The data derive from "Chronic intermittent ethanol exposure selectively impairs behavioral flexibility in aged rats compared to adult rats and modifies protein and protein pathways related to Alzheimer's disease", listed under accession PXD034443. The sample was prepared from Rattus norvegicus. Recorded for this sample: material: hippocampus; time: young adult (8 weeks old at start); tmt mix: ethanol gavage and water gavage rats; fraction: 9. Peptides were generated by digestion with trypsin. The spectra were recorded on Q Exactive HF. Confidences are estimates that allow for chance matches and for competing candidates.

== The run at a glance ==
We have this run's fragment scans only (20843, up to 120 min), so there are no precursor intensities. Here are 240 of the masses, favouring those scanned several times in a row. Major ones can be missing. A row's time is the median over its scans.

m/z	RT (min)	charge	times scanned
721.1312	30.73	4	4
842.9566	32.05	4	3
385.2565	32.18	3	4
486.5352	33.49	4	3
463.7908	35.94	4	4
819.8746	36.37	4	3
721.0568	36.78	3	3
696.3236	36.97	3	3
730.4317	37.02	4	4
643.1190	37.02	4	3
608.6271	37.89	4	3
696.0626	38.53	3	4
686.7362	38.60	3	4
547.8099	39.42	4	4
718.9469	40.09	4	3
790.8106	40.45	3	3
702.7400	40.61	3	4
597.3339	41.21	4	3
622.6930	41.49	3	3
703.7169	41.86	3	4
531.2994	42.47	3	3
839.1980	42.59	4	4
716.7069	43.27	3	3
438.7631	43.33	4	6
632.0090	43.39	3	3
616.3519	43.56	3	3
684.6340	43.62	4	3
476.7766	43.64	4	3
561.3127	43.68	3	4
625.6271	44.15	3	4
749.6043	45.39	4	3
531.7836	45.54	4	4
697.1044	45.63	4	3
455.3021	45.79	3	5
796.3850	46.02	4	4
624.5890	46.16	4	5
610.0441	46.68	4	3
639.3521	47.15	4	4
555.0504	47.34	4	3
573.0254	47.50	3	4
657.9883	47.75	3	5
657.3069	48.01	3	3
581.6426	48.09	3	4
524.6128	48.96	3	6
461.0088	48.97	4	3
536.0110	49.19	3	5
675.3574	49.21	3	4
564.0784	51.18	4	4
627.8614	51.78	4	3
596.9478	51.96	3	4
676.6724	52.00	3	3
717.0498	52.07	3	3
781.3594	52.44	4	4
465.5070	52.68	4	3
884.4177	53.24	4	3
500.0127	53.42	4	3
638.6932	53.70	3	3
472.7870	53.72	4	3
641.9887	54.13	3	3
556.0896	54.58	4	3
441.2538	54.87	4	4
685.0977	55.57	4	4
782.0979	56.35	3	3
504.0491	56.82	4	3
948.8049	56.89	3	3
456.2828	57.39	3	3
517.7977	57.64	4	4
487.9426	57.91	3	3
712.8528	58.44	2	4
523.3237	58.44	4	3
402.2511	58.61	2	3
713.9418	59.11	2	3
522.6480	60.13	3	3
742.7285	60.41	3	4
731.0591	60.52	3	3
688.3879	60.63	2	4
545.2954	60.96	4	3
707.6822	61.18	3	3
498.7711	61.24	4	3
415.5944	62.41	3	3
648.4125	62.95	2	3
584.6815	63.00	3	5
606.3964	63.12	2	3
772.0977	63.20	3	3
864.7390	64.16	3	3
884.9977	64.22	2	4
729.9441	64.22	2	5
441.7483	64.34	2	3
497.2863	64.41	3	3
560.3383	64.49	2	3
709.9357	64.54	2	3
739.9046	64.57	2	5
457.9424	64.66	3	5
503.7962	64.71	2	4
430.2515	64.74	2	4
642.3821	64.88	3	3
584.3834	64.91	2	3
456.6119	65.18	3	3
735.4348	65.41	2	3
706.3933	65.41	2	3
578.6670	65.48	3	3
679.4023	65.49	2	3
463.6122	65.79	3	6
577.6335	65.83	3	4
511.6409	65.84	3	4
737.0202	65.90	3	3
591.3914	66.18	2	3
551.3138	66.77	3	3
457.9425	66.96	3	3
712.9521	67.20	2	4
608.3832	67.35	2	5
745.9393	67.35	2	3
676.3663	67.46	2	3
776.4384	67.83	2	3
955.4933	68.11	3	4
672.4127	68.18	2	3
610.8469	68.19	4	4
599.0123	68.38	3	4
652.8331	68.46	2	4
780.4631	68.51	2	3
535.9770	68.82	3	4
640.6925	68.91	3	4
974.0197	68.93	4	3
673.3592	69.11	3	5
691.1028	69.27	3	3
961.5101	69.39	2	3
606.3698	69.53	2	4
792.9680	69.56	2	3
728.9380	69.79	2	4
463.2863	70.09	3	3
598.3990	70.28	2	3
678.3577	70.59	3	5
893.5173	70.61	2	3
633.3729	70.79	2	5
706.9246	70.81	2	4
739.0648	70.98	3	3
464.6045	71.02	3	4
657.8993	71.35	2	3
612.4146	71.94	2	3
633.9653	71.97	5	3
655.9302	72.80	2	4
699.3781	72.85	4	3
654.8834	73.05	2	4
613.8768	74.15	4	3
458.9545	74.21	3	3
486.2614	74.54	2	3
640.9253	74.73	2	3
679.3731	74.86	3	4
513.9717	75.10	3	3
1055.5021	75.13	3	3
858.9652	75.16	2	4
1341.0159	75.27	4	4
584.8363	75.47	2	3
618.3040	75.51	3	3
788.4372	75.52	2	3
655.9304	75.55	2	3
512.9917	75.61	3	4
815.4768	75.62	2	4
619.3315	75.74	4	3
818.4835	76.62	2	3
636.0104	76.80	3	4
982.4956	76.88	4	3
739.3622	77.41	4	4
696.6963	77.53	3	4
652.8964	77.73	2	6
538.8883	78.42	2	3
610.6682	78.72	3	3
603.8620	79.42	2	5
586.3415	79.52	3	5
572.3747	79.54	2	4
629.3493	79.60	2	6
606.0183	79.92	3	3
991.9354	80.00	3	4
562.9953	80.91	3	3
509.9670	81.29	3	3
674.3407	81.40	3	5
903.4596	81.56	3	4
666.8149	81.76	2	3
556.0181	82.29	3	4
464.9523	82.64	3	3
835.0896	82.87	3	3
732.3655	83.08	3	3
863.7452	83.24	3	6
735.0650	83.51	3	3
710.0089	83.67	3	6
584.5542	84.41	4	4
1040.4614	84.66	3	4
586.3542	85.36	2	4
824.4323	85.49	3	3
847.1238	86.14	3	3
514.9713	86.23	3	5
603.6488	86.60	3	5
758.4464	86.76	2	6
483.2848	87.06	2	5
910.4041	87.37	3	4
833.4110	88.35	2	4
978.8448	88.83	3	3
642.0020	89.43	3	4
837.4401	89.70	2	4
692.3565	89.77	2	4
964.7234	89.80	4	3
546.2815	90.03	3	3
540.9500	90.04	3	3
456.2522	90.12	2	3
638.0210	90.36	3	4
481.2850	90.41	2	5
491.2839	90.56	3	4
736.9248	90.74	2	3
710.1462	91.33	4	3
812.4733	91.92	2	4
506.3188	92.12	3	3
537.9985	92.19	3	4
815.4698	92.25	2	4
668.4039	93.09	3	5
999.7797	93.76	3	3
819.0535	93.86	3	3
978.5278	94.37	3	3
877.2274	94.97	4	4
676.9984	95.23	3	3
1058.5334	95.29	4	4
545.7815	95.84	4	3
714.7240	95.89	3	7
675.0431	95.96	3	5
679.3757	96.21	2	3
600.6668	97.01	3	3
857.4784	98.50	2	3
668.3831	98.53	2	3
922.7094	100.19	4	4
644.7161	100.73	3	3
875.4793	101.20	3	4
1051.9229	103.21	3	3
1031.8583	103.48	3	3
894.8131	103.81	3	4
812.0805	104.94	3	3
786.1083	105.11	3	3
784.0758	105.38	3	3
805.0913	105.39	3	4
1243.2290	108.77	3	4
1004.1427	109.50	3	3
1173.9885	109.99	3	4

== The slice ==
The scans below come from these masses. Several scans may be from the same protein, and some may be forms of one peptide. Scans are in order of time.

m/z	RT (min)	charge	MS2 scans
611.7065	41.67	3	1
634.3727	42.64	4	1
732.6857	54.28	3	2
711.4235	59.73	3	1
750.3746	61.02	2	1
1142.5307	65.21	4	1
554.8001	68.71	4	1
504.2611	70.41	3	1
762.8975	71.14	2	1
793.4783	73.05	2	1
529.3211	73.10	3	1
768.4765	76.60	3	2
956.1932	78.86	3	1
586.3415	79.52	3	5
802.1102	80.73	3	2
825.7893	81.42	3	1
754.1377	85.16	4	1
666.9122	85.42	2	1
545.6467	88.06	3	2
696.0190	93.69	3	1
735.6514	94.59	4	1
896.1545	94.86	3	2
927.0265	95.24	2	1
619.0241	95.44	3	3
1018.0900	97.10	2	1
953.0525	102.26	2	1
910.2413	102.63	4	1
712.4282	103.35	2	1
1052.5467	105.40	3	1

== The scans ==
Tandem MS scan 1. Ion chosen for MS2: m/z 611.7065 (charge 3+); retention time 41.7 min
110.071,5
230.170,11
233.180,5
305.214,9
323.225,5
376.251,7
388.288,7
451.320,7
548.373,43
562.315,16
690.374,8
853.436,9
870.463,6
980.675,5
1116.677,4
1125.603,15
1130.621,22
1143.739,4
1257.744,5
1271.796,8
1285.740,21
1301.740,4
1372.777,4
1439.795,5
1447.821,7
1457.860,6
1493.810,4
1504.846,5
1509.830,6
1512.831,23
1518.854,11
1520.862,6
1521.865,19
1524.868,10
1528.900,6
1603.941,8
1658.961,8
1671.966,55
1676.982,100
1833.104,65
Likeliest peptide: (tmtpro)-AADQYK(tmtpro)PK(tmtpro)
Posterior probability: 0.99
Could also be: n/a
Protein: Fatty acid synthase (Fasn, P12785)
Annotated peaks: tag ion = 305.214, b1 = 376.251, y1 = 451.320, y2 = 548.373, b3 = 562.315, b4 = 690.374, b5 = 853.436, y3 = 980.675, y4 = 1143.739, a6 = 1257.744, y5 = 1271.796, b6 = 1285.740, y7 = 1457.860, parent = 1833.104

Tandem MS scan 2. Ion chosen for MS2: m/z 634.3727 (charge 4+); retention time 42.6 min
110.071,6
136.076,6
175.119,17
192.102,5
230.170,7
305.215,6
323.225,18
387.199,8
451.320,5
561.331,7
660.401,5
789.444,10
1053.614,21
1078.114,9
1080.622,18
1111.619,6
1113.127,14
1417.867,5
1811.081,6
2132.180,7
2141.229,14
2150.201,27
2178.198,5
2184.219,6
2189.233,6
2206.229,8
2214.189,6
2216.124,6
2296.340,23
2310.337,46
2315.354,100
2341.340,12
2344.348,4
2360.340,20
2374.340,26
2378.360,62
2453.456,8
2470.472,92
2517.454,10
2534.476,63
Likeliest peptide: (tmtpro)-GQAVELM(ox)K(tmtpro)PHK(tmtpro)PDR
Posterior probability: 0.90
Could also be: n/a
Protein: Protein phosphatase 1E (Ppm1e, Q80Z30)
Annotated peaks: Imm-H = 110.071, y1 = 175.119, tag ion = 305.215, y3 = 387.199, b3 = 561.331, b4 = 660.401, b5 = 789.444, y6 = 1053.614, y13-18(2+) = 1078.114, b8-64 = 1417.867, y10-64 = 1811.081, b13 = 2360.340, parent = 2534.476

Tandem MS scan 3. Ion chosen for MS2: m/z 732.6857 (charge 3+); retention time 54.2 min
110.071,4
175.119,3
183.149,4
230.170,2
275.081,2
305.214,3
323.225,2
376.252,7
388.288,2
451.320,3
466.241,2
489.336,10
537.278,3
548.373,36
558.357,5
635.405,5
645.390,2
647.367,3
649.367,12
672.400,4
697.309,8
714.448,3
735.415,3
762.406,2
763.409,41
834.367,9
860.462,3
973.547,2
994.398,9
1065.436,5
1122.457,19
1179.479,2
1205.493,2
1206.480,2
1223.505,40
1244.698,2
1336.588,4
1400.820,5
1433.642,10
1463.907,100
Likeliest peptide: (tmtpro)-ALC(cam)NPITGAC(cam)HC(cam)AAGYR
Posterior probability: 0.99
Could also be: n/a
Protein: Multiple epidermal growth factor-like domains protein 10 (Megf10, F1MAP4)
Annotated peaks: Imm-H = 110.071, y1 = 175.119, int(C(cam)N) = 275.081, tag ion = 305.214, b1 = 376.252, y4 = 466.241, b2 = 489.336, y5 = 537.278, b3 = 649.367, y6 = 697.309, a4 = 735.415, b4 = 763.409, y7 = 834.367, b5 = 860.462, b6 = 973.547, y8 = 994.398, y9 = 1065.436, y10 = 1122.457, y11-18 = 1205.493, y11-17 = 1206.480, y11 = 1223.505, y12 = 1336.588, y13 = 1433.642

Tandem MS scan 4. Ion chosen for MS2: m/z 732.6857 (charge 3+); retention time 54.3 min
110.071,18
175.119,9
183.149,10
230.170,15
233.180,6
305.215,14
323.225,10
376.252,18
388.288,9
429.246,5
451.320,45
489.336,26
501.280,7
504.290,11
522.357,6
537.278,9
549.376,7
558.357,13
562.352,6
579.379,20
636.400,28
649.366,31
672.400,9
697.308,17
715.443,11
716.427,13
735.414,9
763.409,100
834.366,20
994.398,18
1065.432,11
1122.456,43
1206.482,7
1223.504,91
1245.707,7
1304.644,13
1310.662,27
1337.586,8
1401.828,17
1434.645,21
Same precursor as scan 3 and at about the same time. The peaks in common include that scan's y1, y5, y6, y7, y8, y9, y10 and y11.
Likeliest peptide: (tmtpro)-ALC(cam)NPITGAC(cam)HC(cam)AAGYR
Posterior probability: 0.99
Could also be: n/a
Protein: Multiple epidermal growth factor-like domains protein 10 (Megf10, F1MAP4)
Annotated peaks: Imm-H = 110.071, y1 = 175.119, tag ion = 305.215, b1 = 376.252, b2 = 489.336, y5 = 537.278, b3 = 649.366, y6 = 697.308, a4 = 735.414, b4 = 763.409, y7 = 834.366, y8 = 994.398, y9 = 1065.432, y10 = 1122.456, y11-17 = 1206.482, y11 = 1223.504

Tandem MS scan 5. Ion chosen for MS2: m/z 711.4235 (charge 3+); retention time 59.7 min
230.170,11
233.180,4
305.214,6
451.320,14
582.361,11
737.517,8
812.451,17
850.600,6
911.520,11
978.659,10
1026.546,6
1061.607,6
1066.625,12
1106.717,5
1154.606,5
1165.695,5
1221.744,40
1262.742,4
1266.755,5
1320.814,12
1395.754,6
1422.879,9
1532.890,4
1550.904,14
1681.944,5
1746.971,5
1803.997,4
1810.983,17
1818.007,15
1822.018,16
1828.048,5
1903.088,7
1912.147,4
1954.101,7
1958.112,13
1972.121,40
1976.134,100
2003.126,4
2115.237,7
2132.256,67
Likeliest peptide: (tmtpro)-K(tmtpro)LQQDVTEMK(tmtpro)
Posterior probability: 0.99
Could also be: n/a
Protein: Kinesin-like protein KIF21A (Kif21a, D3ZCG2)
Annotated peaks: tag ion = 305.214, y1 = 451.320, y2 = 582.361, b1 = 737.517, y4 = 812.451, b2 = 850.600, y5 = 911.520, b3 = 978.659, y6 = 1026.546, parent(2+) = 1066.625, b4 = 1106.717, y7 = 1154.606, b5 = 1221.744, b6 = 1320.814, y9 = 1395.754, b8-18 = 1532.890, b8 = 1550.904, b9 = 1681.944, parent = 2132.256

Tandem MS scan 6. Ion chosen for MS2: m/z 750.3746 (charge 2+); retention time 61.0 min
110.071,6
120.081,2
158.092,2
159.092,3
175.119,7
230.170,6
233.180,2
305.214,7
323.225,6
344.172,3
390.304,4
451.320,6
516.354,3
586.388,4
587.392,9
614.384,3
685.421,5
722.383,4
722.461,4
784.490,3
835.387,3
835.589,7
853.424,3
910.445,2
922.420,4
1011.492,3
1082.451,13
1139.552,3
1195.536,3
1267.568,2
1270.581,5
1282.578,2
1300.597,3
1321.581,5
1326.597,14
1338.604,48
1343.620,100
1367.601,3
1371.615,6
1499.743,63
Likeliest peptide: (tmtpro)-IC(cam)SGMGTQWR
Posterior probability: 0.90
Could also be: n/a
Protein: Fatty acid synthase (Fasn, P12785)
Annotated peaks: y1-17 = 158.092, Imm-W = 159.092, y1 = 175.119, tag ion = 305.214, y2-17 = 344.172, a1 = 390.304, b4 = 722.383, y7 = 835.387, b5 = 853.424, b6 = 910.445, y8 = 922.420, b7 = 1011.492, y9 = 1082.451, b8 = 1139.552, parent = 1499.743

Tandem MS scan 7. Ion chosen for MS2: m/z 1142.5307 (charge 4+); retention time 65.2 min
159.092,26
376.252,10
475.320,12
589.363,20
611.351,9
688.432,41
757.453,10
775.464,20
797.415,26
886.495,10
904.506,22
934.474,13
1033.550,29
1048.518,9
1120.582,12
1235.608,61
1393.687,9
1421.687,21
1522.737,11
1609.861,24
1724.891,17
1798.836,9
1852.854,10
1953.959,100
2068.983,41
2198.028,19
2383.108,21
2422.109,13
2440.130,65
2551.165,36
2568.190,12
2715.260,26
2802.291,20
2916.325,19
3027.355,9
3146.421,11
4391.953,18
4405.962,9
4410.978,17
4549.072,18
Likeliest peptide: (tmtpro)-AVNVSEESDWTENSFQGGQEDGGDDK(tmtpro)ENHGEC(cam)K(tmtpro)
Posterior probability: 0.99
Could also be: n/a
Protein: Protein phosphatase 1E (Ppm1e, Q80Z30)
Annotated peaks: Imm-W = 159.092, b1 = 376.252, b2 = 475.320, b3 = 589.363, y2 = 611.351, b4 = 688.432, b5-18 = 757.453, b5 = 775.464, y4 = 797.415, b6-18 = 886.495, b6 = 904.506, y5 = 934.474, b7 = 1033.550, y6 = 1048.518, b8 = 1120.582, b9 = 1235.608, a10 = 1393.687, b10 = 1421.687, b11 = 1522.737, y8 = 1609.861, y9 = 1724.891, b14 = 1852.854, y12 = 1953.959, y13 = 2068.983, y14 = 2198.028, y16 = 2383.108, y17-18 = 2422.109, y17 = 2440.130, y18-17 = 2551.165, y18 = 2568.190, y19 = 2715.260, y20 = 2802.291, y21 = 2916.325, y22-18 = 3027.355, y23 = 3146.421

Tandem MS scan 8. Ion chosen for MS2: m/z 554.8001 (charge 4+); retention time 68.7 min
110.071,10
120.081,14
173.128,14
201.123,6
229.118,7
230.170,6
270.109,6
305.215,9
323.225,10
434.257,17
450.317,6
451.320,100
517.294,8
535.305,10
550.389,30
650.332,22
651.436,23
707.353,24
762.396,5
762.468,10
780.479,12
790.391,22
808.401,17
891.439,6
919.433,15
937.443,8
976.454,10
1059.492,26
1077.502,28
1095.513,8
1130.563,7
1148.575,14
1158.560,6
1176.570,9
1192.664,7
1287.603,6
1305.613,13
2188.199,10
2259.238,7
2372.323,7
Likeliest peptide: (tmtpro)-ETDGTEGTVEIETVK(tmtpro)
Posterior probability: 0.99
Could also be: n/a
Protein: Protein phosphatase 1E (Ppm1e, Q80Z30)
Annotated peaks: int(TV-28) = 173.128, int(TV) = 201.123, int(VE) = 229.118, tag ion = 305.215, b1 = 434.257, y1 = 451.320, b2-18 = 517.294, b2 = 535.305, y2 = 550.389, b3 = 650.332, y3 = 651.436, b4 = 707.353, y4-18 = 762.468, y4 = 780.479, b5-18 = 790.391, b5 = 808.401, b6-18 = 919.433, b6 = 937.443, b7-18 = 976.454, b8-18 = 1077.502, b8 = 1095.513, b9-18 = 1176.570, b10-18 = 1305.613

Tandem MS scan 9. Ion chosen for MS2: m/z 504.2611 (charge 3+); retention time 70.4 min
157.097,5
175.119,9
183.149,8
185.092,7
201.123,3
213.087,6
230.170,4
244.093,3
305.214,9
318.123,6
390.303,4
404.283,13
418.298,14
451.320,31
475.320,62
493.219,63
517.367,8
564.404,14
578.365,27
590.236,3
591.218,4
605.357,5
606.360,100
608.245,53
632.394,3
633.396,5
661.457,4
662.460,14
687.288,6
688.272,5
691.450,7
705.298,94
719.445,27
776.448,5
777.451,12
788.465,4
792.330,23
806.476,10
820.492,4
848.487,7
Likeliest peptide: (tmtpro)-LGMLSPDGTC(cam)R
Posterior probability: 0.99
Could also be: n/a
Protein: Fatty acid synthase (Fasn, P12785)
Annotated peaks: int(SP-28) = 157.097, y1 = 175.119, int(SP) = 185.092, int(LS) = 201.123, int(PD) = 213.087, tag ion = 305.214, y2-17 = 318.123, a1 = 390.303, b1 = 418.298, b2 = 475.320, y4 = 493.219, a3 = 578.365, y5-18 = 590.236, y5-17 = 591.218, b3 = 606.360, y5 = 608.245, y6-18 = 687.288, y6-17 = 688.272, a4 = 691.450, y6 = 705.298, b4 = 719.445, b5-18 = 788.465, y7 = 792.330, b5 = 806.476

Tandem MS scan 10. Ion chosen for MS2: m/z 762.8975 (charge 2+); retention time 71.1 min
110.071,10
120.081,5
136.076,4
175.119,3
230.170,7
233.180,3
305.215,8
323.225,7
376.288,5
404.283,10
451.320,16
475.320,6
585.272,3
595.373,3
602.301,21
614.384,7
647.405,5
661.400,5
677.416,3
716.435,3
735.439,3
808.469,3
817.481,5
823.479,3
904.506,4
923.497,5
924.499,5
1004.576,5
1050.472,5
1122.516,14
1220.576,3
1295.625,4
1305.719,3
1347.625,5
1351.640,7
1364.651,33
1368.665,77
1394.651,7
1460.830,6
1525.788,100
Likeliest peptide: (tmtpro)-VAWFDQQNGR
Posterior probability: 0.99
Could also be: n/a
Protein: H1.10 linker histone (H1f10, D3ZIX4)
Annotated peaks: Imm-F = 120.081, y1 = 175.119, tag ion = 305.215, a1 = 376.288, b1 = 404.283, b2 = 475.320, y5-17 = 585.272, y5 = 602.301, b3 = 661.400, b4 = 808.469, b5 = 923.497, b5 M+1 = 924.499, y8 = 1050.472

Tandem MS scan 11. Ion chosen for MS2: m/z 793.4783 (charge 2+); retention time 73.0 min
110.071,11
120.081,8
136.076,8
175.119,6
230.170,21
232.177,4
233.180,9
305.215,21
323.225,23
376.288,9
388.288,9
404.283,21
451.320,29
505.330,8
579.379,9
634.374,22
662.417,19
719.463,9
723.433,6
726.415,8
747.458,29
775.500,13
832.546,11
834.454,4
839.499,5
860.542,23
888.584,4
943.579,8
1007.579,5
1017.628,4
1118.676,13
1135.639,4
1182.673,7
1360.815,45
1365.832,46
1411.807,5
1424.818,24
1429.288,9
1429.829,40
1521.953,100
Likeliest peptide: (tmtpro)-VTEIIM(ox)QK(tmtpro)
Posterior probability: 0.99
Could also be: n/a
Protein: Kinesin-like protein KIF21A (Kif21a, D3ZCG2)
Annotated peaks: tag ion = 305.215, a1 = 376.288, b1 = 404.283, y1 = 451.320, b2 = 505.330, y2 = 579.379, b3 = 634.374, y3-64 = 662.417, a4 = 719.463, y3 = 726.415, b4 = 747.458, y4-64 = 775.500, a5 = 832.546, y4 = 839.499, b5 = 860.542, y5-64 = 888.584, b6-64 = 943.579, b6 = 1007.579, y6-64 = 1017.628, y7-64 = 1118.676, b7 = 1135.639, y7 = 1182.673

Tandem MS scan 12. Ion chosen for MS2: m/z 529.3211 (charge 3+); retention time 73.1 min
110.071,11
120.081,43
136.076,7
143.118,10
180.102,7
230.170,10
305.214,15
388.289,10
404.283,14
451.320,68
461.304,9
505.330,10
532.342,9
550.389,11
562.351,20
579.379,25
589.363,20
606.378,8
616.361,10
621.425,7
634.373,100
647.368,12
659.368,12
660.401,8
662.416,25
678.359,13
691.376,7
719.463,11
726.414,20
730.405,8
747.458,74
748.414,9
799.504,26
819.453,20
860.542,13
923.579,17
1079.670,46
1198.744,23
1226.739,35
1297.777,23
The same neutral mass as scan 11, in a different charge state and at about the same time. The peaks in common include that scan's b1, b2, b3, b4, b5, y1, y2 and y3.
Likeliest peptide: (tmtpro)-VTEIIM(ox)QK(tmtpro)
Posterior probability: 0.99
Could also be: n/a
Protein: Kinesin-like protein KIF21A (Kif21a, D3ZCG2)
Annotated peaks: tag ion = 305.214, b1 = 404.283, y1 = 451.320, b2 = 505.330, y2-17 = 562.351, y2 = 579.379, a3 = 606.378, b3-18 = 616.361, b3 = 634.373, y3-64 = 662.416, a4 = 719.463, y3 = 726.414, b4 = 747.458, b5 = 860.542

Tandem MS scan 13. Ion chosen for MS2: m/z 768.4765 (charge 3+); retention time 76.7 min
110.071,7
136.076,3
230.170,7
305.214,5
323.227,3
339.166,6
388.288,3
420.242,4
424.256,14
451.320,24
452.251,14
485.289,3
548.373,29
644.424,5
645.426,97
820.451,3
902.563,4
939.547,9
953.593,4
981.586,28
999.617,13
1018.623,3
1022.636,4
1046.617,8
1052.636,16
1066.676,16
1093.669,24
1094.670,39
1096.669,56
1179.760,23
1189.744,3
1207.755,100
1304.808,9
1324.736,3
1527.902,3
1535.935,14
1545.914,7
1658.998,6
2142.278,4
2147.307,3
Likeliest peptide: (tmtpro)-DK(tmtpro)ELLPPSGLPPK(tmtpro)
Posterior probability: 0.99
Could also be: n/a
Protein: Kinesin-like protein KIF21A (Kif21a, D3ZCG2)
Annotated peaks: tag ion = 305.214, int(PPSG) = 339.166, b1 = 420.242, y1 = 451.320, int(PPSGL) = 452.251, y2 = 548.373, y3 = 645.426, y6 = 902.563, a3 = 953.593, b3 = 981.586, y7 = 999.617, a4 = 1066.676, b4 = 1094.670, y8 = 1096.669, a5 = 1179.760, b5-18 = 1189.744, b5 = 1207.755, b6 = 1304.808, b9-18 = 1527.902, b9 = 1545.914, b10 = 1658.998

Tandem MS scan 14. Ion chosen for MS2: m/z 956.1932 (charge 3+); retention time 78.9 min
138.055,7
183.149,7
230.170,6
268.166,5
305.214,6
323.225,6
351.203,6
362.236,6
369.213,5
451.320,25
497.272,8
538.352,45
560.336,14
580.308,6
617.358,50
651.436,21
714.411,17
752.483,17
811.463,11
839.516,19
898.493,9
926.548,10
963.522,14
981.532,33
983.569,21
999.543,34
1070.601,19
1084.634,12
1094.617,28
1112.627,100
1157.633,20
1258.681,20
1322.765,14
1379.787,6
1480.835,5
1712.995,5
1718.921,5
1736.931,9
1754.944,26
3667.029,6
Likeliest peptide: (tmtpro)-GPTGPPSTLPLGTQTSSGSSTLSK(tmtpro)
Posterior probability: 0.99
Could also be: n/a
Protein: Arf-GAP with SH3 domain, ANK repeat and PH domain-containing protein 1 (Asap1, Q1AAU6)
Annotated peaks: int(PLG) = 268.166, tag ion = 305.214, b1 = 362.236, int(PLGT) = 369.213, y1 = 451.320, int(PLGTQ) = 497.272, y2 = 538.352, b3 = 560.336, b4 = 617.358, y3 = 651.436, b5 = 714.411, y4 = 752.483, b6 = 811.463, y5 = 839.516, b7 = 898.493, y6 = 926.548, b8-18 = 981.532, y7 = 983.569, b8 = 999.543, y8 = 1070.601, a9 = 1084.634, b9-18 = 1094.617, b9 = 1112.627, y9 = 1157.633, y10 = 1258.681, b11 = 1322.765, b12 = 1379.787, b13 = 1480.835, y15-18 = 1736.931, y15 = 1754.944

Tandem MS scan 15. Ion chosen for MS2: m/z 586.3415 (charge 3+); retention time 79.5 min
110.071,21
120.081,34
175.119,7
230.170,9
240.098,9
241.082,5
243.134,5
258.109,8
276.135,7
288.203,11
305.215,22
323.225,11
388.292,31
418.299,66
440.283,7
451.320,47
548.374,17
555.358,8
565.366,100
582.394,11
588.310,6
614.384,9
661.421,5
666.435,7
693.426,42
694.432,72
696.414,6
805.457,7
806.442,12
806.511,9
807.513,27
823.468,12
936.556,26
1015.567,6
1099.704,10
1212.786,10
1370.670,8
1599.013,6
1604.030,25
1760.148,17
Likeliest peptide: (tmtpro)-IFQLEQENK(tmtpro)
Posterior probability: 0.99
Could also be: n/a
Protein: FGFR1 oncogene partner 2 homolog (Fgfr1op2, Q6TA25)
Annotated peaks: Imm-F = 120.081, tag ion = 305.215, b1 = 418.299, y1 = 451.320, b2 = 565.366, y7-17(2+) = 588.310, b3 = 693.426, b4 = 806.511

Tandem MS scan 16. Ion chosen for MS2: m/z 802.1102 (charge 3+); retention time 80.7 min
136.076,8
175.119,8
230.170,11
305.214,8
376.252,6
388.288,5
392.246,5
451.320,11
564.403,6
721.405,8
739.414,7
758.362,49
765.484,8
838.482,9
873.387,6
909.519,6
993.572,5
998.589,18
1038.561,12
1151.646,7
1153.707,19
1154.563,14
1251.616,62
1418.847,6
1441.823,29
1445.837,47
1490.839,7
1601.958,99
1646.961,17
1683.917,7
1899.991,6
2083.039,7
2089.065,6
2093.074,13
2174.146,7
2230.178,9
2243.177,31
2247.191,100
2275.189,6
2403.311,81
Likeliest peptide: (tmtpro)-SLSEK(tmtpro)PPAIDWAYYR
Posterior probability: 0.99
Could also be: n/a
Protein: ATP synthase peripheral stalk subunit d, mitochondrial (Atp5pd, P31399)
Annotated peaks: Imm-Y = 136.076, y1 = 175.119, tag ion = 305.214, b1 = 392.246, b4 = 721.405, y5 = 758.362, y6 = 873.387, b5 = 1153.707, y9 = 1154.563, y10 = 1251.616, b8 = 1418.847, b10 = 1646.961, y11 = 1683.917, y13 = 1899.991

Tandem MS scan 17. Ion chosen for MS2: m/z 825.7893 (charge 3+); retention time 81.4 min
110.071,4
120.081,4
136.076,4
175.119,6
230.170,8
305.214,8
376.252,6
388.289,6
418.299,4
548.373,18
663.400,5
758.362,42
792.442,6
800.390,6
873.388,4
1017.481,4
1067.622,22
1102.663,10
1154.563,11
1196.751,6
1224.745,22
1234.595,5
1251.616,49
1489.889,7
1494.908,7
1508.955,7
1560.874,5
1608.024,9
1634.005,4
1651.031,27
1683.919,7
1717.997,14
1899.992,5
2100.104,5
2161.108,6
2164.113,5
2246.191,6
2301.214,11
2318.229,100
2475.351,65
Compared with scan 16, the neutral mass is about 71.04 Da heavier. Recurring here: scan 16's y1, y5, y6, y9, y10, y11 and y13. Moved by the same mass: scan 16's b4 to 792.442 (b5 here), b5 to 1224.745 (b6 here), b8 to 1489.889 (b9 here), b10 to 1717.997 (b11 here).
Likeliest peptide: (tmtpro)-ASLSEK(tmtpro)PPAIDWAYYR
Posterior probability: 0.99
Could also be: n/a
Protein: ATP synthase peripheral stalk subunit d, mitochondrial (Atp5pd, P31399)
Annotated peaks: Imm-Y = 136.076, y1 = 175.119, tag ion = 305.214, b1 = 376.252, a3 = 548.373, b4 = 663.400, y5 = 758.362, b5 = 792.442, y6 = 873.388, y9 = 1154.563, a6 = 1196.751, b6 = 1224.745, y10-17 = 1234.595, y10 = 1251.616, b9 = 1489.889, y11 = 1683.919, b11 = 1717.997, y13 = 1899.992, y15 = 2100.104, parent = 2475.351

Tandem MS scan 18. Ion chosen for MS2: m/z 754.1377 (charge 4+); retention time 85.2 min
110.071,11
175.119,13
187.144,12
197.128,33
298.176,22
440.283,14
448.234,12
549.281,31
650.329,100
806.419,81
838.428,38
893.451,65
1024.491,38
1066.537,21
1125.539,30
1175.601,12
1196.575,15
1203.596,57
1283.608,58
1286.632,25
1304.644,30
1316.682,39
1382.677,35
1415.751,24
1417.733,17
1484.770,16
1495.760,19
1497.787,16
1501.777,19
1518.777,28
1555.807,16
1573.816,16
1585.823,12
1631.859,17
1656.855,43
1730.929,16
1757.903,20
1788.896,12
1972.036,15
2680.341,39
Likeliest peptide: no peptide assigned

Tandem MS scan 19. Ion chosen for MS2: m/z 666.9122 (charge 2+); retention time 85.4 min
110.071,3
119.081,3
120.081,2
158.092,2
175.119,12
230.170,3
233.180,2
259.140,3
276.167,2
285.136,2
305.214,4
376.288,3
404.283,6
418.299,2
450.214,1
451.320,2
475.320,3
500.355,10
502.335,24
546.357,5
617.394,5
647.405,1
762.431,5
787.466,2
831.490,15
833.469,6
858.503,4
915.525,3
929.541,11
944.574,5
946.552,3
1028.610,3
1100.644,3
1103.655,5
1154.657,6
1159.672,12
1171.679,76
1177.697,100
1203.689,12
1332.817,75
Likeliest peptide: (tmtpro)-VAAAVDLITR
Posterior probability: 0.99
Could also be: n/a
Protein: Fatty acid synthase (Fasn, P12785)
Annotated peaks: y1-17 = 158.092, y1 = 175.119, y2-17 = 259.140, y2 = 276.167, tag ion = 305.214, a1 = 376.288, b1 = 404.283, b2 = 475.320, y4 = 502.335, b3 = 546.357, b4 = 617.394, y7 = 787.466, b6 = 831.490, y8 = 858.503, y9 = 929.541, b7 = 944.574, parent = 1332.817

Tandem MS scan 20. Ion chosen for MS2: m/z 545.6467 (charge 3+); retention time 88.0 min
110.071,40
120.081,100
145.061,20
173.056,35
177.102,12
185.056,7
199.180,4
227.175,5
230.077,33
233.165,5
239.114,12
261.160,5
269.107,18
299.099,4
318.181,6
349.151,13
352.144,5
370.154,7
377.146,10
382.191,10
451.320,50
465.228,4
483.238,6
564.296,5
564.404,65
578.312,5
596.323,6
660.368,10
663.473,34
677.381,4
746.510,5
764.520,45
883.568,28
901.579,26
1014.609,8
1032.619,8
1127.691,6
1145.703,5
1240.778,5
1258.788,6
Likeliest peptide: DGGFLLMHTVLK(tmtpro)
Posterior probability: 0.99
Could also be: n/a
Protein: Fatty acid synthase (Fasn, P12785)
Annotated peaks: Imm-H = 110.071, Imm-F = 120.081, a2 = 145.061, b2 = 173.056, int(LL-28) = 199.180, int(LL) = 227.175, b3 = 230.077, int(FL-28) = 233.165, int(HT) = 239.114, int(FL) = 261.160, int(MH) = 269.107, int(GFL) = 318.181, a4 = 349.151, int(MHT-18) = 352.144, int(MHT) = 370.154, b4 = 377.146, int(LMH) = 382.191, y1 = 451.320, int(LMHT) = 483.238, y2 = 564.404, y3 = 663.473, y4-18 = 746.510, y4 = 764.520, y5-18 = 883.568, y5 = 901.579, y6-18 = 1014.609, y6 = 1032.619, y7-18 = 1127.691, y7 = 1145.703, y8-18 = 1240.778, y8 = 1258.788

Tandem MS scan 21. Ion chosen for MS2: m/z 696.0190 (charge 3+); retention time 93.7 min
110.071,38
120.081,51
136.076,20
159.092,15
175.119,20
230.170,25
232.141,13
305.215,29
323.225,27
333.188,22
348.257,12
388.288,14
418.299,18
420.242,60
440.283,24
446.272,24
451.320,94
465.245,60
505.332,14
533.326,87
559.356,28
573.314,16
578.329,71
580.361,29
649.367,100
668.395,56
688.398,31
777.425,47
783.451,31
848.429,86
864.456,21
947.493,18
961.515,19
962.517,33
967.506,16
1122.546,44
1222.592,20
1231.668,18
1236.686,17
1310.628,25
Likeliest peptide: (tmtpro)-C(cam)LAQSTC(cam)LC(cam)ELLTGR
Posterior probability: 0.99
Could also be: n/a
Protein: FHF complex subunit HOOK interacting protein 2A (Fhip2a, D4A3I5)
Annotated peaks: y1 = 175.119, y2 = 232.141, tag ion = 305.215, y3 = 333.188, y4 = 446.272, b1 = 465.245, y5 = 559.356, b2 = 578.329, b3 = 649.367, y6 = 688.398, b4 = 777.425, y7 = 848.429, b5 = 864.456, b6-18 = 947.493, y8 = 961.515, y10 = 1222.592

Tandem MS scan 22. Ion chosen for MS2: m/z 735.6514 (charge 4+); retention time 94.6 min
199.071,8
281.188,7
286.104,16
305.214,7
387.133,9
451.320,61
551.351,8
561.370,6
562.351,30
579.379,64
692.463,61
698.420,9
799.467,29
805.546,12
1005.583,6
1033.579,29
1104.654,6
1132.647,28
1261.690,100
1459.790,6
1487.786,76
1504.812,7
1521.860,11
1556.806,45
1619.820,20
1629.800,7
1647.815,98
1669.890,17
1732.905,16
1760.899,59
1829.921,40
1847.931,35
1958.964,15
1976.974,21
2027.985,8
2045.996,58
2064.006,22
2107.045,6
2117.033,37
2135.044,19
Likeliest peptide: (tmtpro)-FVFTPHVEPEC(cam)LSESAILQK(tmtpro)
Posterior probability: 0.99
Could also be: n/a
Protein: Fatty acid synthase (Fasn, P12785)
Annotated peaks: tag ion = 305.214, int(PEC(cam)) = 387.133, y1 = 451.320, b2 = 551.351, y2-18 = 561.370, y2-17 = 562.351, y2 = 579.379, y3 = 692.463, b3 = 698.420, b4 = 799.467, y4 = 805.546, a6 = 1005.583, b6 = 1033.579, a7 = 1104.654, b7 = 1132.647, b8 = 1261.690, a10 = 1459.790, b10 = 1487.786, a11 = 1619.820, b11-18 = 1629.800, b11 = 1647.815, a12 = 1732.905, b12 = 1760.899, b13-18 = 1829.921, b13 = 1847.931, b14-18 = 1958.964, b14 = 1976.974, b15-18 = 2045.996, b15 = 2064.006, a16 = 2107.045, b16-18 = 2117.033, b16 = 2135.044

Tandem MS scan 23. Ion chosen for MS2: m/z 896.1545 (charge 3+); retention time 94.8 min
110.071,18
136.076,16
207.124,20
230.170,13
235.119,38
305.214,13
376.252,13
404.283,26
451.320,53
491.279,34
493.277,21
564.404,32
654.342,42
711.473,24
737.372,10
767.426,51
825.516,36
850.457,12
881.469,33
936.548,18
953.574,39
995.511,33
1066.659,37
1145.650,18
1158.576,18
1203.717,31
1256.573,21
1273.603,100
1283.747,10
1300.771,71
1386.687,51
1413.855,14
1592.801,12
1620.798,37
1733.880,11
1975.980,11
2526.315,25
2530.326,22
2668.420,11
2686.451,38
Likeliest peptide: (tmtpro)-ADYLNNYDLPHLQNFIK(tmtpro)
Posterior probability: 0.99
Could also be: n/a
Protein: bis(5'-adenosyl)-triphosphatase (Enpp4, A0ABK0LW61)
Annotated peaks: Imm-H = 110.071, Imm-Y = 136.076, int(PH-28) = 207.124, int(PH) = 235.119, tag ion = 305.214, b1 = 376.252, y1 = 451.320, b2 = 491.279, y2 = 564.404, b3 = 654.342, y3 = 711.473, int(PHLQNF) = 737.372, b4 = 767.426, y4 = 825.516, b5 = 881.469, y5-17 = 936.548, y5 = 953.574, b6 = 995.511, y6 = 1066.659, b7 = 1158.576, y7 = 1203.717, b8-17 = 1256.573, b8 = 1273.603, y8-17 = 1283.747, y8 = 1300.771, b9 = 1386.687, y9 = 1413.855, a11 = 1592.801, b11 = 1620.798, b12 = 1733.880, b14 = 1975.980, parent = 2686.451

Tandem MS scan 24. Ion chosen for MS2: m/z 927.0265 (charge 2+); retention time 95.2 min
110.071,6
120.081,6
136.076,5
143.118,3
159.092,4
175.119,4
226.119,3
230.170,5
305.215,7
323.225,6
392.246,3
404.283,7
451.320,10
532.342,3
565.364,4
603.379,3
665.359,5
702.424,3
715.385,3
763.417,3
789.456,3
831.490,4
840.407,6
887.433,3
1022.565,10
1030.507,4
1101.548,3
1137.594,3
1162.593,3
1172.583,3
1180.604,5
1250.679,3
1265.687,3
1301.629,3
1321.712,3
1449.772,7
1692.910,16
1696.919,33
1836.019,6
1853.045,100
Likeliest peptide: (tmtpro)-VQALDSYSVANLIR
Posterior probability: 0.90
Could also be: n/a
Protein: NADPH-dependent diflavin oxidoreductase 1 (Ndor1, D4ABT4)
Annotated peaks: Imm-Y = 136.076, y1 = 175.119, tag ion = 305.215, b1 = 404.283, b2 = 532.342, b3 = 603.379, b5 = 831.490, y9 = 1022.565, y10 = 1137.594, y11 = 1250.679, y12 = 1321.712, y13 = 1449.772, parent = 1853.045

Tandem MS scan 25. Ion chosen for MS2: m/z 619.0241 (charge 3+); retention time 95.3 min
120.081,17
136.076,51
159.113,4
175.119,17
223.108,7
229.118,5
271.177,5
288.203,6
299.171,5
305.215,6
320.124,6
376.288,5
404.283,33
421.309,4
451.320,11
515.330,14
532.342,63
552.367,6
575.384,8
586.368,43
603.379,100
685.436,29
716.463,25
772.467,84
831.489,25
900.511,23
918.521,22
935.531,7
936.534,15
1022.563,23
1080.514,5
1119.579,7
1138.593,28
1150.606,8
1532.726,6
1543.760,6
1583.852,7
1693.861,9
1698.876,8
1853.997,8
Likeliest peptide: (tmtpro)-VQALDSYSVANLIR via the M+2 peak
Posterior probability: 0.99
Could also be: n/a
Protein: NADPH-dependent diflavin oxidoreductase 1 (Ndor1, D4ABT4)
Annotated peaks: Imm-Y = 136.076, y1 = 175.119, int(LD) = 229.118, y2-17 = 271.177, y2 = 288.203, int(ANL) = 299.171, tag ion = 305.215, a1 = 376.288, b1 = 404.283, y4 = 515.330, b2 = 532.342, a3 = 575.384, y5 = 586.368, b3 = 603.379, y6 = 685.436, b4 = 716.463, y7 = 772.467, b5 = 831.489, b6-18 = 900.511, b6 = 918.521, y8 = 935.531, y8 M+1 = 936.534, y9 = 1022.563, y10-18 = 1119.579, b8-18 = 1150.606

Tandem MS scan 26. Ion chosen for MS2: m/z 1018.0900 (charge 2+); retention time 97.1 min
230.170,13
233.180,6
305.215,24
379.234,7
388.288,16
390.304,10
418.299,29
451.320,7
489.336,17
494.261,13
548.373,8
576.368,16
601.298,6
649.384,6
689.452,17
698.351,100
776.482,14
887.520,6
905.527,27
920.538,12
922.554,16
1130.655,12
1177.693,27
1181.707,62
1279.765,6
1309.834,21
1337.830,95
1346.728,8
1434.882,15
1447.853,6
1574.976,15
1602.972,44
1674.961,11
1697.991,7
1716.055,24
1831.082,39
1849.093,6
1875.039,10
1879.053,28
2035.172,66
Likeliest peptide: (tmtpro)-LASLSEK(tmtpro)PPAIDW
Posterior probability: 0.99
Could also be: n/a
Protein: ATP synthase peripheral stalk subunit d, mitochondrial (Atp5pd, P31399)
Annotated peaks: tag ion = 305.215, int(PPAI) = 379.234, a1 = 390.304, b1 = 418.299, b2 = 489.336, int(PPAID) = 494.261, a3 = 548.373, b3 = 576.368, y5 = 601.298, int(SEK(tmtpro)) = 649.384, b4 = 689.452, y6 = 698.351, b5 = 776.482, b6-18 = 887.520, b6 = 905.527, y7 = 1130.655, a7 = 1309.834, b7 = 1337.830, y9 = 1346.728, b8 = 1434.882, a10 = 1574.976, b10 = 1602.972, b11 = 1716.055, b12 = 1831.082, parent = 2035.172

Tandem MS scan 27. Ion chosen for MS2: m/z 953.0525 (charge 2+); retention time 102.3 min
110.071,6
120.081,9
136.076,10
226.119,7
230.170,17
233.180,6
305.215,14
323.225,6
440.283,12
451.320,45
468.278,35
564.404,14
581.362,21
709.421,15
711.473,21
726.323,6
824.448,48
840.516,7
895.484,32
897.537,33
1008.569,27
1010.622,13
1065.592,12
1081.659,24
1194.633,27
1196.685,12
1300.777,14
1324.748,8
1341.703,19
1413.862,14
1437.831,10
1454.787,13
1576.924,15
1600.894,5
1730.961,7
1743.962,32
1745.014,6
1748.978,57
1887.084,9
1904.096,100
Likeliest peptide: (tmtpro)-YLQDALGEFIK(tmtpro)
Posterior probability: 0.99
Could also be: n/a
Protein: Disabled homolog 2-interacting protein (Dab2ip, Q6P730)
Annotated peaks: Imm-F = 120.081, Imm-Y = 136.076, tag ion = 305.215, a1 = 440.283, y1 = 451.320, b1 = 468.278, y2 = 564.404, b2 = 581.362, b3 = 709.421, y3 = 711.473, b4 = 824.448, y4 = 840.516, b5 = 895.484, y5 = 897.537, b6 = 1008.569, y6 = 1010.622, b7 = 1065.592, y7 = 1081.659, b8 = 1194.633, y8 = 1196.685, y9 = 1324.748, b9 = 1341.703, y10 = 1437.831, b10 = 1454.787

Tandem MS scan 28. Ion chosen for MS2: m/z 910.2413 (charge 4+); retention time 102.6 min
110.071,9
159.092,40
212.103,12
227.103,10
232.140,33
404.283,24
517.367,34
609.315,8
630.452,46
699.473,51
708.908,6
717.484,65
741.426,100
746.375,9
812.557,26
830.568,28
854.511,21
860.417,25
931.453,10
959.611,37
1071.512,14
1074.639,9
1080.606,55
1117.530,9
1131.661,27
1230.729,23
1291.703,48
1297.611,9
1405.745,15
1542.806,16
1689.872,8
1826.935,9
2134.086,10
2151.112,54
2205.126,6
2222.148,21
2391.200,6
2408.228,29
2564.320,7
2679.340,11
Likeliest peptide: (tmtpro)-VLLSLEN(deam)GVWAPNLHFHNPNPEIPALLDGR
Posterior probability: 0.99
Could also be: n/a
Protein: Fatty acid synthase (Fasn, P12785)
Annotated peaks: Imm-H = 110.071, Imm-W = 159.092, int(PN) = 212.103, int(PE) = 227.103, y2 = 232.140, b1 = 404.283, b2 = 517.367, int(PNLHF) = 609.315, b3 = 630.452, b4-18 = 699.473, b4 = 717.484, y7 = 741.426, int(PNLHFH) = 746.375, b5-18 = 812.557, b5 = 830.568, y8 = 854.511, b6 = 959.611, b7 = 1074.639, y10 = 1080.606, b8 = 1131.661, b9 = 1230.729, y12 = 1291.703, y13 = 1405.745, y14 = 1542.806, y15 = 1689.872, y16 = 1826.935, y19-17 = 2134.086, y19 = 2151.112, y20-17 = 2205.126, y20 = 2222.148, y21-17 = 2391.200, y21 = 2408.228, y23 = 2564.320, y24 = 2679.340

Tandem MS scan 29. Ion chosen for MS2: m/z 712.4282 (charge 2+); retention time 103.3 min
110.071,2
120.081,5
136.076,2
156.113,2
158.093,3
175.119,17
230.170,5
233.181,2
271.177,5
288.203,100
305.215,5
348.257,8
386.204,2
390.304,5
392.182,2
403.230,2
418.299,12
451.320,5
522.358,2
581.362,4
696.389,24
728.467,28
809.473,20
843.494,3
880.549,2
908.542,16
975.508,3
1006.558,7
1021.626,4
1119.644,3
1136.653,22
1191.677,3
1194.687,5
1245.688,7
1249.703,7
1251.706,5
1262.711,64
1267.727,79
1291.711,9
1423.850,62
Likeliest peptide: (tmtpro)-LYDLVIDLR
Posterior probability: 0.99
Could also be: n/a
Protein: D-2-hydroxyglutarate dehydrogenase, mitochondrial (D2hgdh, P84850)
Annotated peaks: Imm-Y = 136.076, y1-17 = 158.093, y1 = 175.119, y2-17 = 271.177, y2 = 288.203, tag ion = 305.215, y3-17 = 386.204, a1 = 390.304, int(YDL) = 392.182, y3 = 403.230, b1 = 418.299, b2 = 581.362, b3 = 696.389, y6 = 728.467, b4 = 809.473, y7 = 843.494, a5 = 880.549, b5 = 908.542, y8 = 1006.558, b6 = 1021.626, b7 = 1136.653, parent = 1423.850

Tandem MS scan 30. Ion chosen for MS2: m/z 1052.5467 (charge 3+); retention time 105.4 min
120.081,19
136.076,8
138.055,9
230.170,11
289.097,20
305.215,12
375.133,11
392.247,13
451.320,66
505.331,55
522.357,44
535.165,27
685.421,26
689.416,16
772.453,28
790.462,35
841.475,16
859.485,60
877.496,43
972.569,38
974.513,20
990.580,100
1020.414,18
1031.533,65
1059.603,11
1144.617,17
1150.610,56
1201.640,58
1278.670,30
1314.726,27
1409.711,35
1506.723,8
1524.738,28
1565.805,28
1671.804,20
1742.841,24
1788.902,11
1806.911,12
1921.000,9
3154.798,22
Likeliest peptide: (tmtpro)-SLPSTSLC(cam)QMDFAVLGLGDSSYAK(tmtpro)
Posterior probability: 0.99
Could also be: n/a
Protein: NADPH-dependent diflavin oxidoreductase 1 (Ndor1, D4ABT4)
Annotated peaks: Imm-F = 120.081, Imm-Y = 136.076, int(C(cam)Q) = 289.097, tag ion = 305.215, int(QMD) = 375.133, b1 = 392.247, y1 = 451.320, b2 = 505.331, y2 = 522.357, int(C(cam)QMD) = 535.165, y3 = 685.421, b4 = 689.416, y4 = 772.453, b5 = 790.462, y5-18 = 841.475, y5 = 859.485, b6 = 877.496, b7-18 = 972.569, y6 = 974.513, b7 = 990.580, y7 = 1031.533, y8 = 1144.617, b8 = 1150.610, y9 = 1201.640, b9 = 1278.670, y10 = 1314.726, b10 = 1409.711, b11-18 = 1506.723, b11 = 1524.738, b12 = 1671.804, b13 = 1742.841

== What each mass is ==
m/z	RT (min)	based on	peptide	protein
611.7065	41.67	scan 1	(tmtpro)-AADQYK(tmtpro)PK(tmtpro)	Fasn
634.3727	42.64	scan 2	(tmtpro)-GQAVELM(ox)K(tmtpro)PHK(tmtpro)PDR	Ppm1e
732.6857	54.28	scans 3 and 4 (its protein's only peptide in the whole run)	(tmtpro)-ALC(cam)NPITGAC(cam)HC(cam)AAGYR	Megf10 (rests on one peptide)
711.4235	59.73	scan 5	(tmtpro)-K(tmtpro)LQQDVTEMK(tmtpro)	Kif21a
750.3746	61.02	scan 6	(tmtpro)-IC(cam)SGMGTQWR	Fasn
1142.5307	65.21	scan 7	(tmtpro)-AVNVSEESDWTENSFQGGQEDGGDDK(tmtpro)ENHGEC(cam)K(tmtpro)	Ppm1e
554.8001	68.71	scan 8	(tmtpro)-ETDGTEGTVEIETVK(tmtpro)	Ppm1e
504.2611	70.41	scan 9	(tmtpro)-LGMLSPDGTC(cam)R	Fasn
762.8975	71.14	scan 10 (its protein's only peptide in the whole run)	(tmtpro)-VAWFDQQNGR	H1f10 (rests on one peptide)
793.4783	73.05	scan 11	(tmtpro)-VTEIIM(ox)QK(tmtpro)	Kif21a
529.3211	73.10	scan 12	(tmtpro)-VTEIIM(ox)QK(tmtpro)	Kif21a
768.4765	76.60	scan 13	(tmtpro)-DK(tmtpro)ELLPPSGLPPK(tmtpro)	Kif21a
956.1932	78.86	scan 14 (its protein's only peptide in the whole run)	(tmtpro)-GPTGPPSTLPLGTQTSSGSSTLSK(tmtpro)	Asap1 (rests on one peptide)
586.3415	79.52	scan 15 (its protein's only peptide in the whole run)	(tmtpro)-IFQLEQENK(tmtpro)	Fgfr1op2 (rests on one peptide)
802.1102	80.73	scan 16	(tmtpro)-SLSEK(tmtpro)PPAIDWAYYR	Atp5pd
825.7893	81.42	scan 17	(tmtpro)-ASLSEK(tmtpro)PPAIDWAYYR	Atp5pd
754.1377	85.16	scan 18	no label	-
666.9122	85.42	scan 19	(tmtpro)-VAAAVDLITR	Fasn
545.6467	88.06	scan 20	DGGFLLMHTVLK(tmtpro)	Fasn
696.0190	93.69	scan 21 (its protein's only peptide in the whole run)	(tmtpro)-C(cam)LAQSTC(cam)LC(cam)ELLTGR	Fhip2a (rests on one peptide)
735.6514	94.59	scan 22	(tmtpro)-FVFTPHVEPEC(cam)LSESAILQK(tmtpro)	Fasn
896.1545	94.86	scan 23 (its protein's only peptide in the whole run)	(tmtpro)-ADYLNNYDLPHLQNFIK(tmtpro)	Enpp4 (rests on one peptide)
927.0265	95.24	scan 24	(tmtpro)-VQALDSYSVANLIR	Ndor1
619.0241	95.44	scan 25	(tmtpro)-VQALDSYSVANLIR via the M+2 peak	Ndor1
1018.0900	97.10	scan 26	(tmtpro)-LASLSEK(tmtpro)PPAIDW	Atp5pd
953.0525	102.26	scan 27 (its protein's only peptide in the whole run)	(tmtpro)-YLQDALGEFIK(tmtpro)	Dab2ip (rests on one peptide)
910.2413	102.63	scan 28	(tmtpro)-VLLSLEN(deam)GVWAPNLHFHNPNPEIPALLDGR	Fasn
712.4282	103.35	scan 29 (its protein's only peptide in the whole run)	(tmtpro)-LYDLVIDLR	D2hgdh (rests on one peptide)
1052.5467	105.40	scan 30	(tmtpro)-SLPSTSLC(cam)QMDFAVLGLGDSSYAK(tmtpro)	Ndor1

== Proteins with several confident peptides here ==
- Scans 1, 6, 9, 19, 20, 22 and 28: 7 peptides of Fatty acid synthase (Fasn, P12785). These scans cover residues 203-213, 344-373, 495-504, 1118-1137, 1333-1344, 2391-2400 and 2423-2430 of its 2505 residues.
- Scans 2, 7 and 8: 3 peptides of Protein phosphatase 1E (Ppm1e, Q80Z30). These scans cover residues 183-197, 355-368 and 491-523 of its 750 residues.
- Scans 5, 11, 12 and 13: 3 peptides of Kinesin-like protein KIF21A (Kif21a, D3ZCG2). These scans cover residues 760-769, 932-939 and 1210-1222 of its 1672 residues.
- Scans 16, 17 and 26: 3 peptides of ATP synthase peripheral stalk subunit d, mitochondrial (Atp5pd, P31399). These scans cover residues 42-58 of its 161 residues.
- Scans 24, 25 and 30: 2 peptides of NADPH-dependent diflavin oxidoreductase 1 (Ndor1, D4ABT4). These scans cover residues 37-50 and 81-104 of its 598 residues.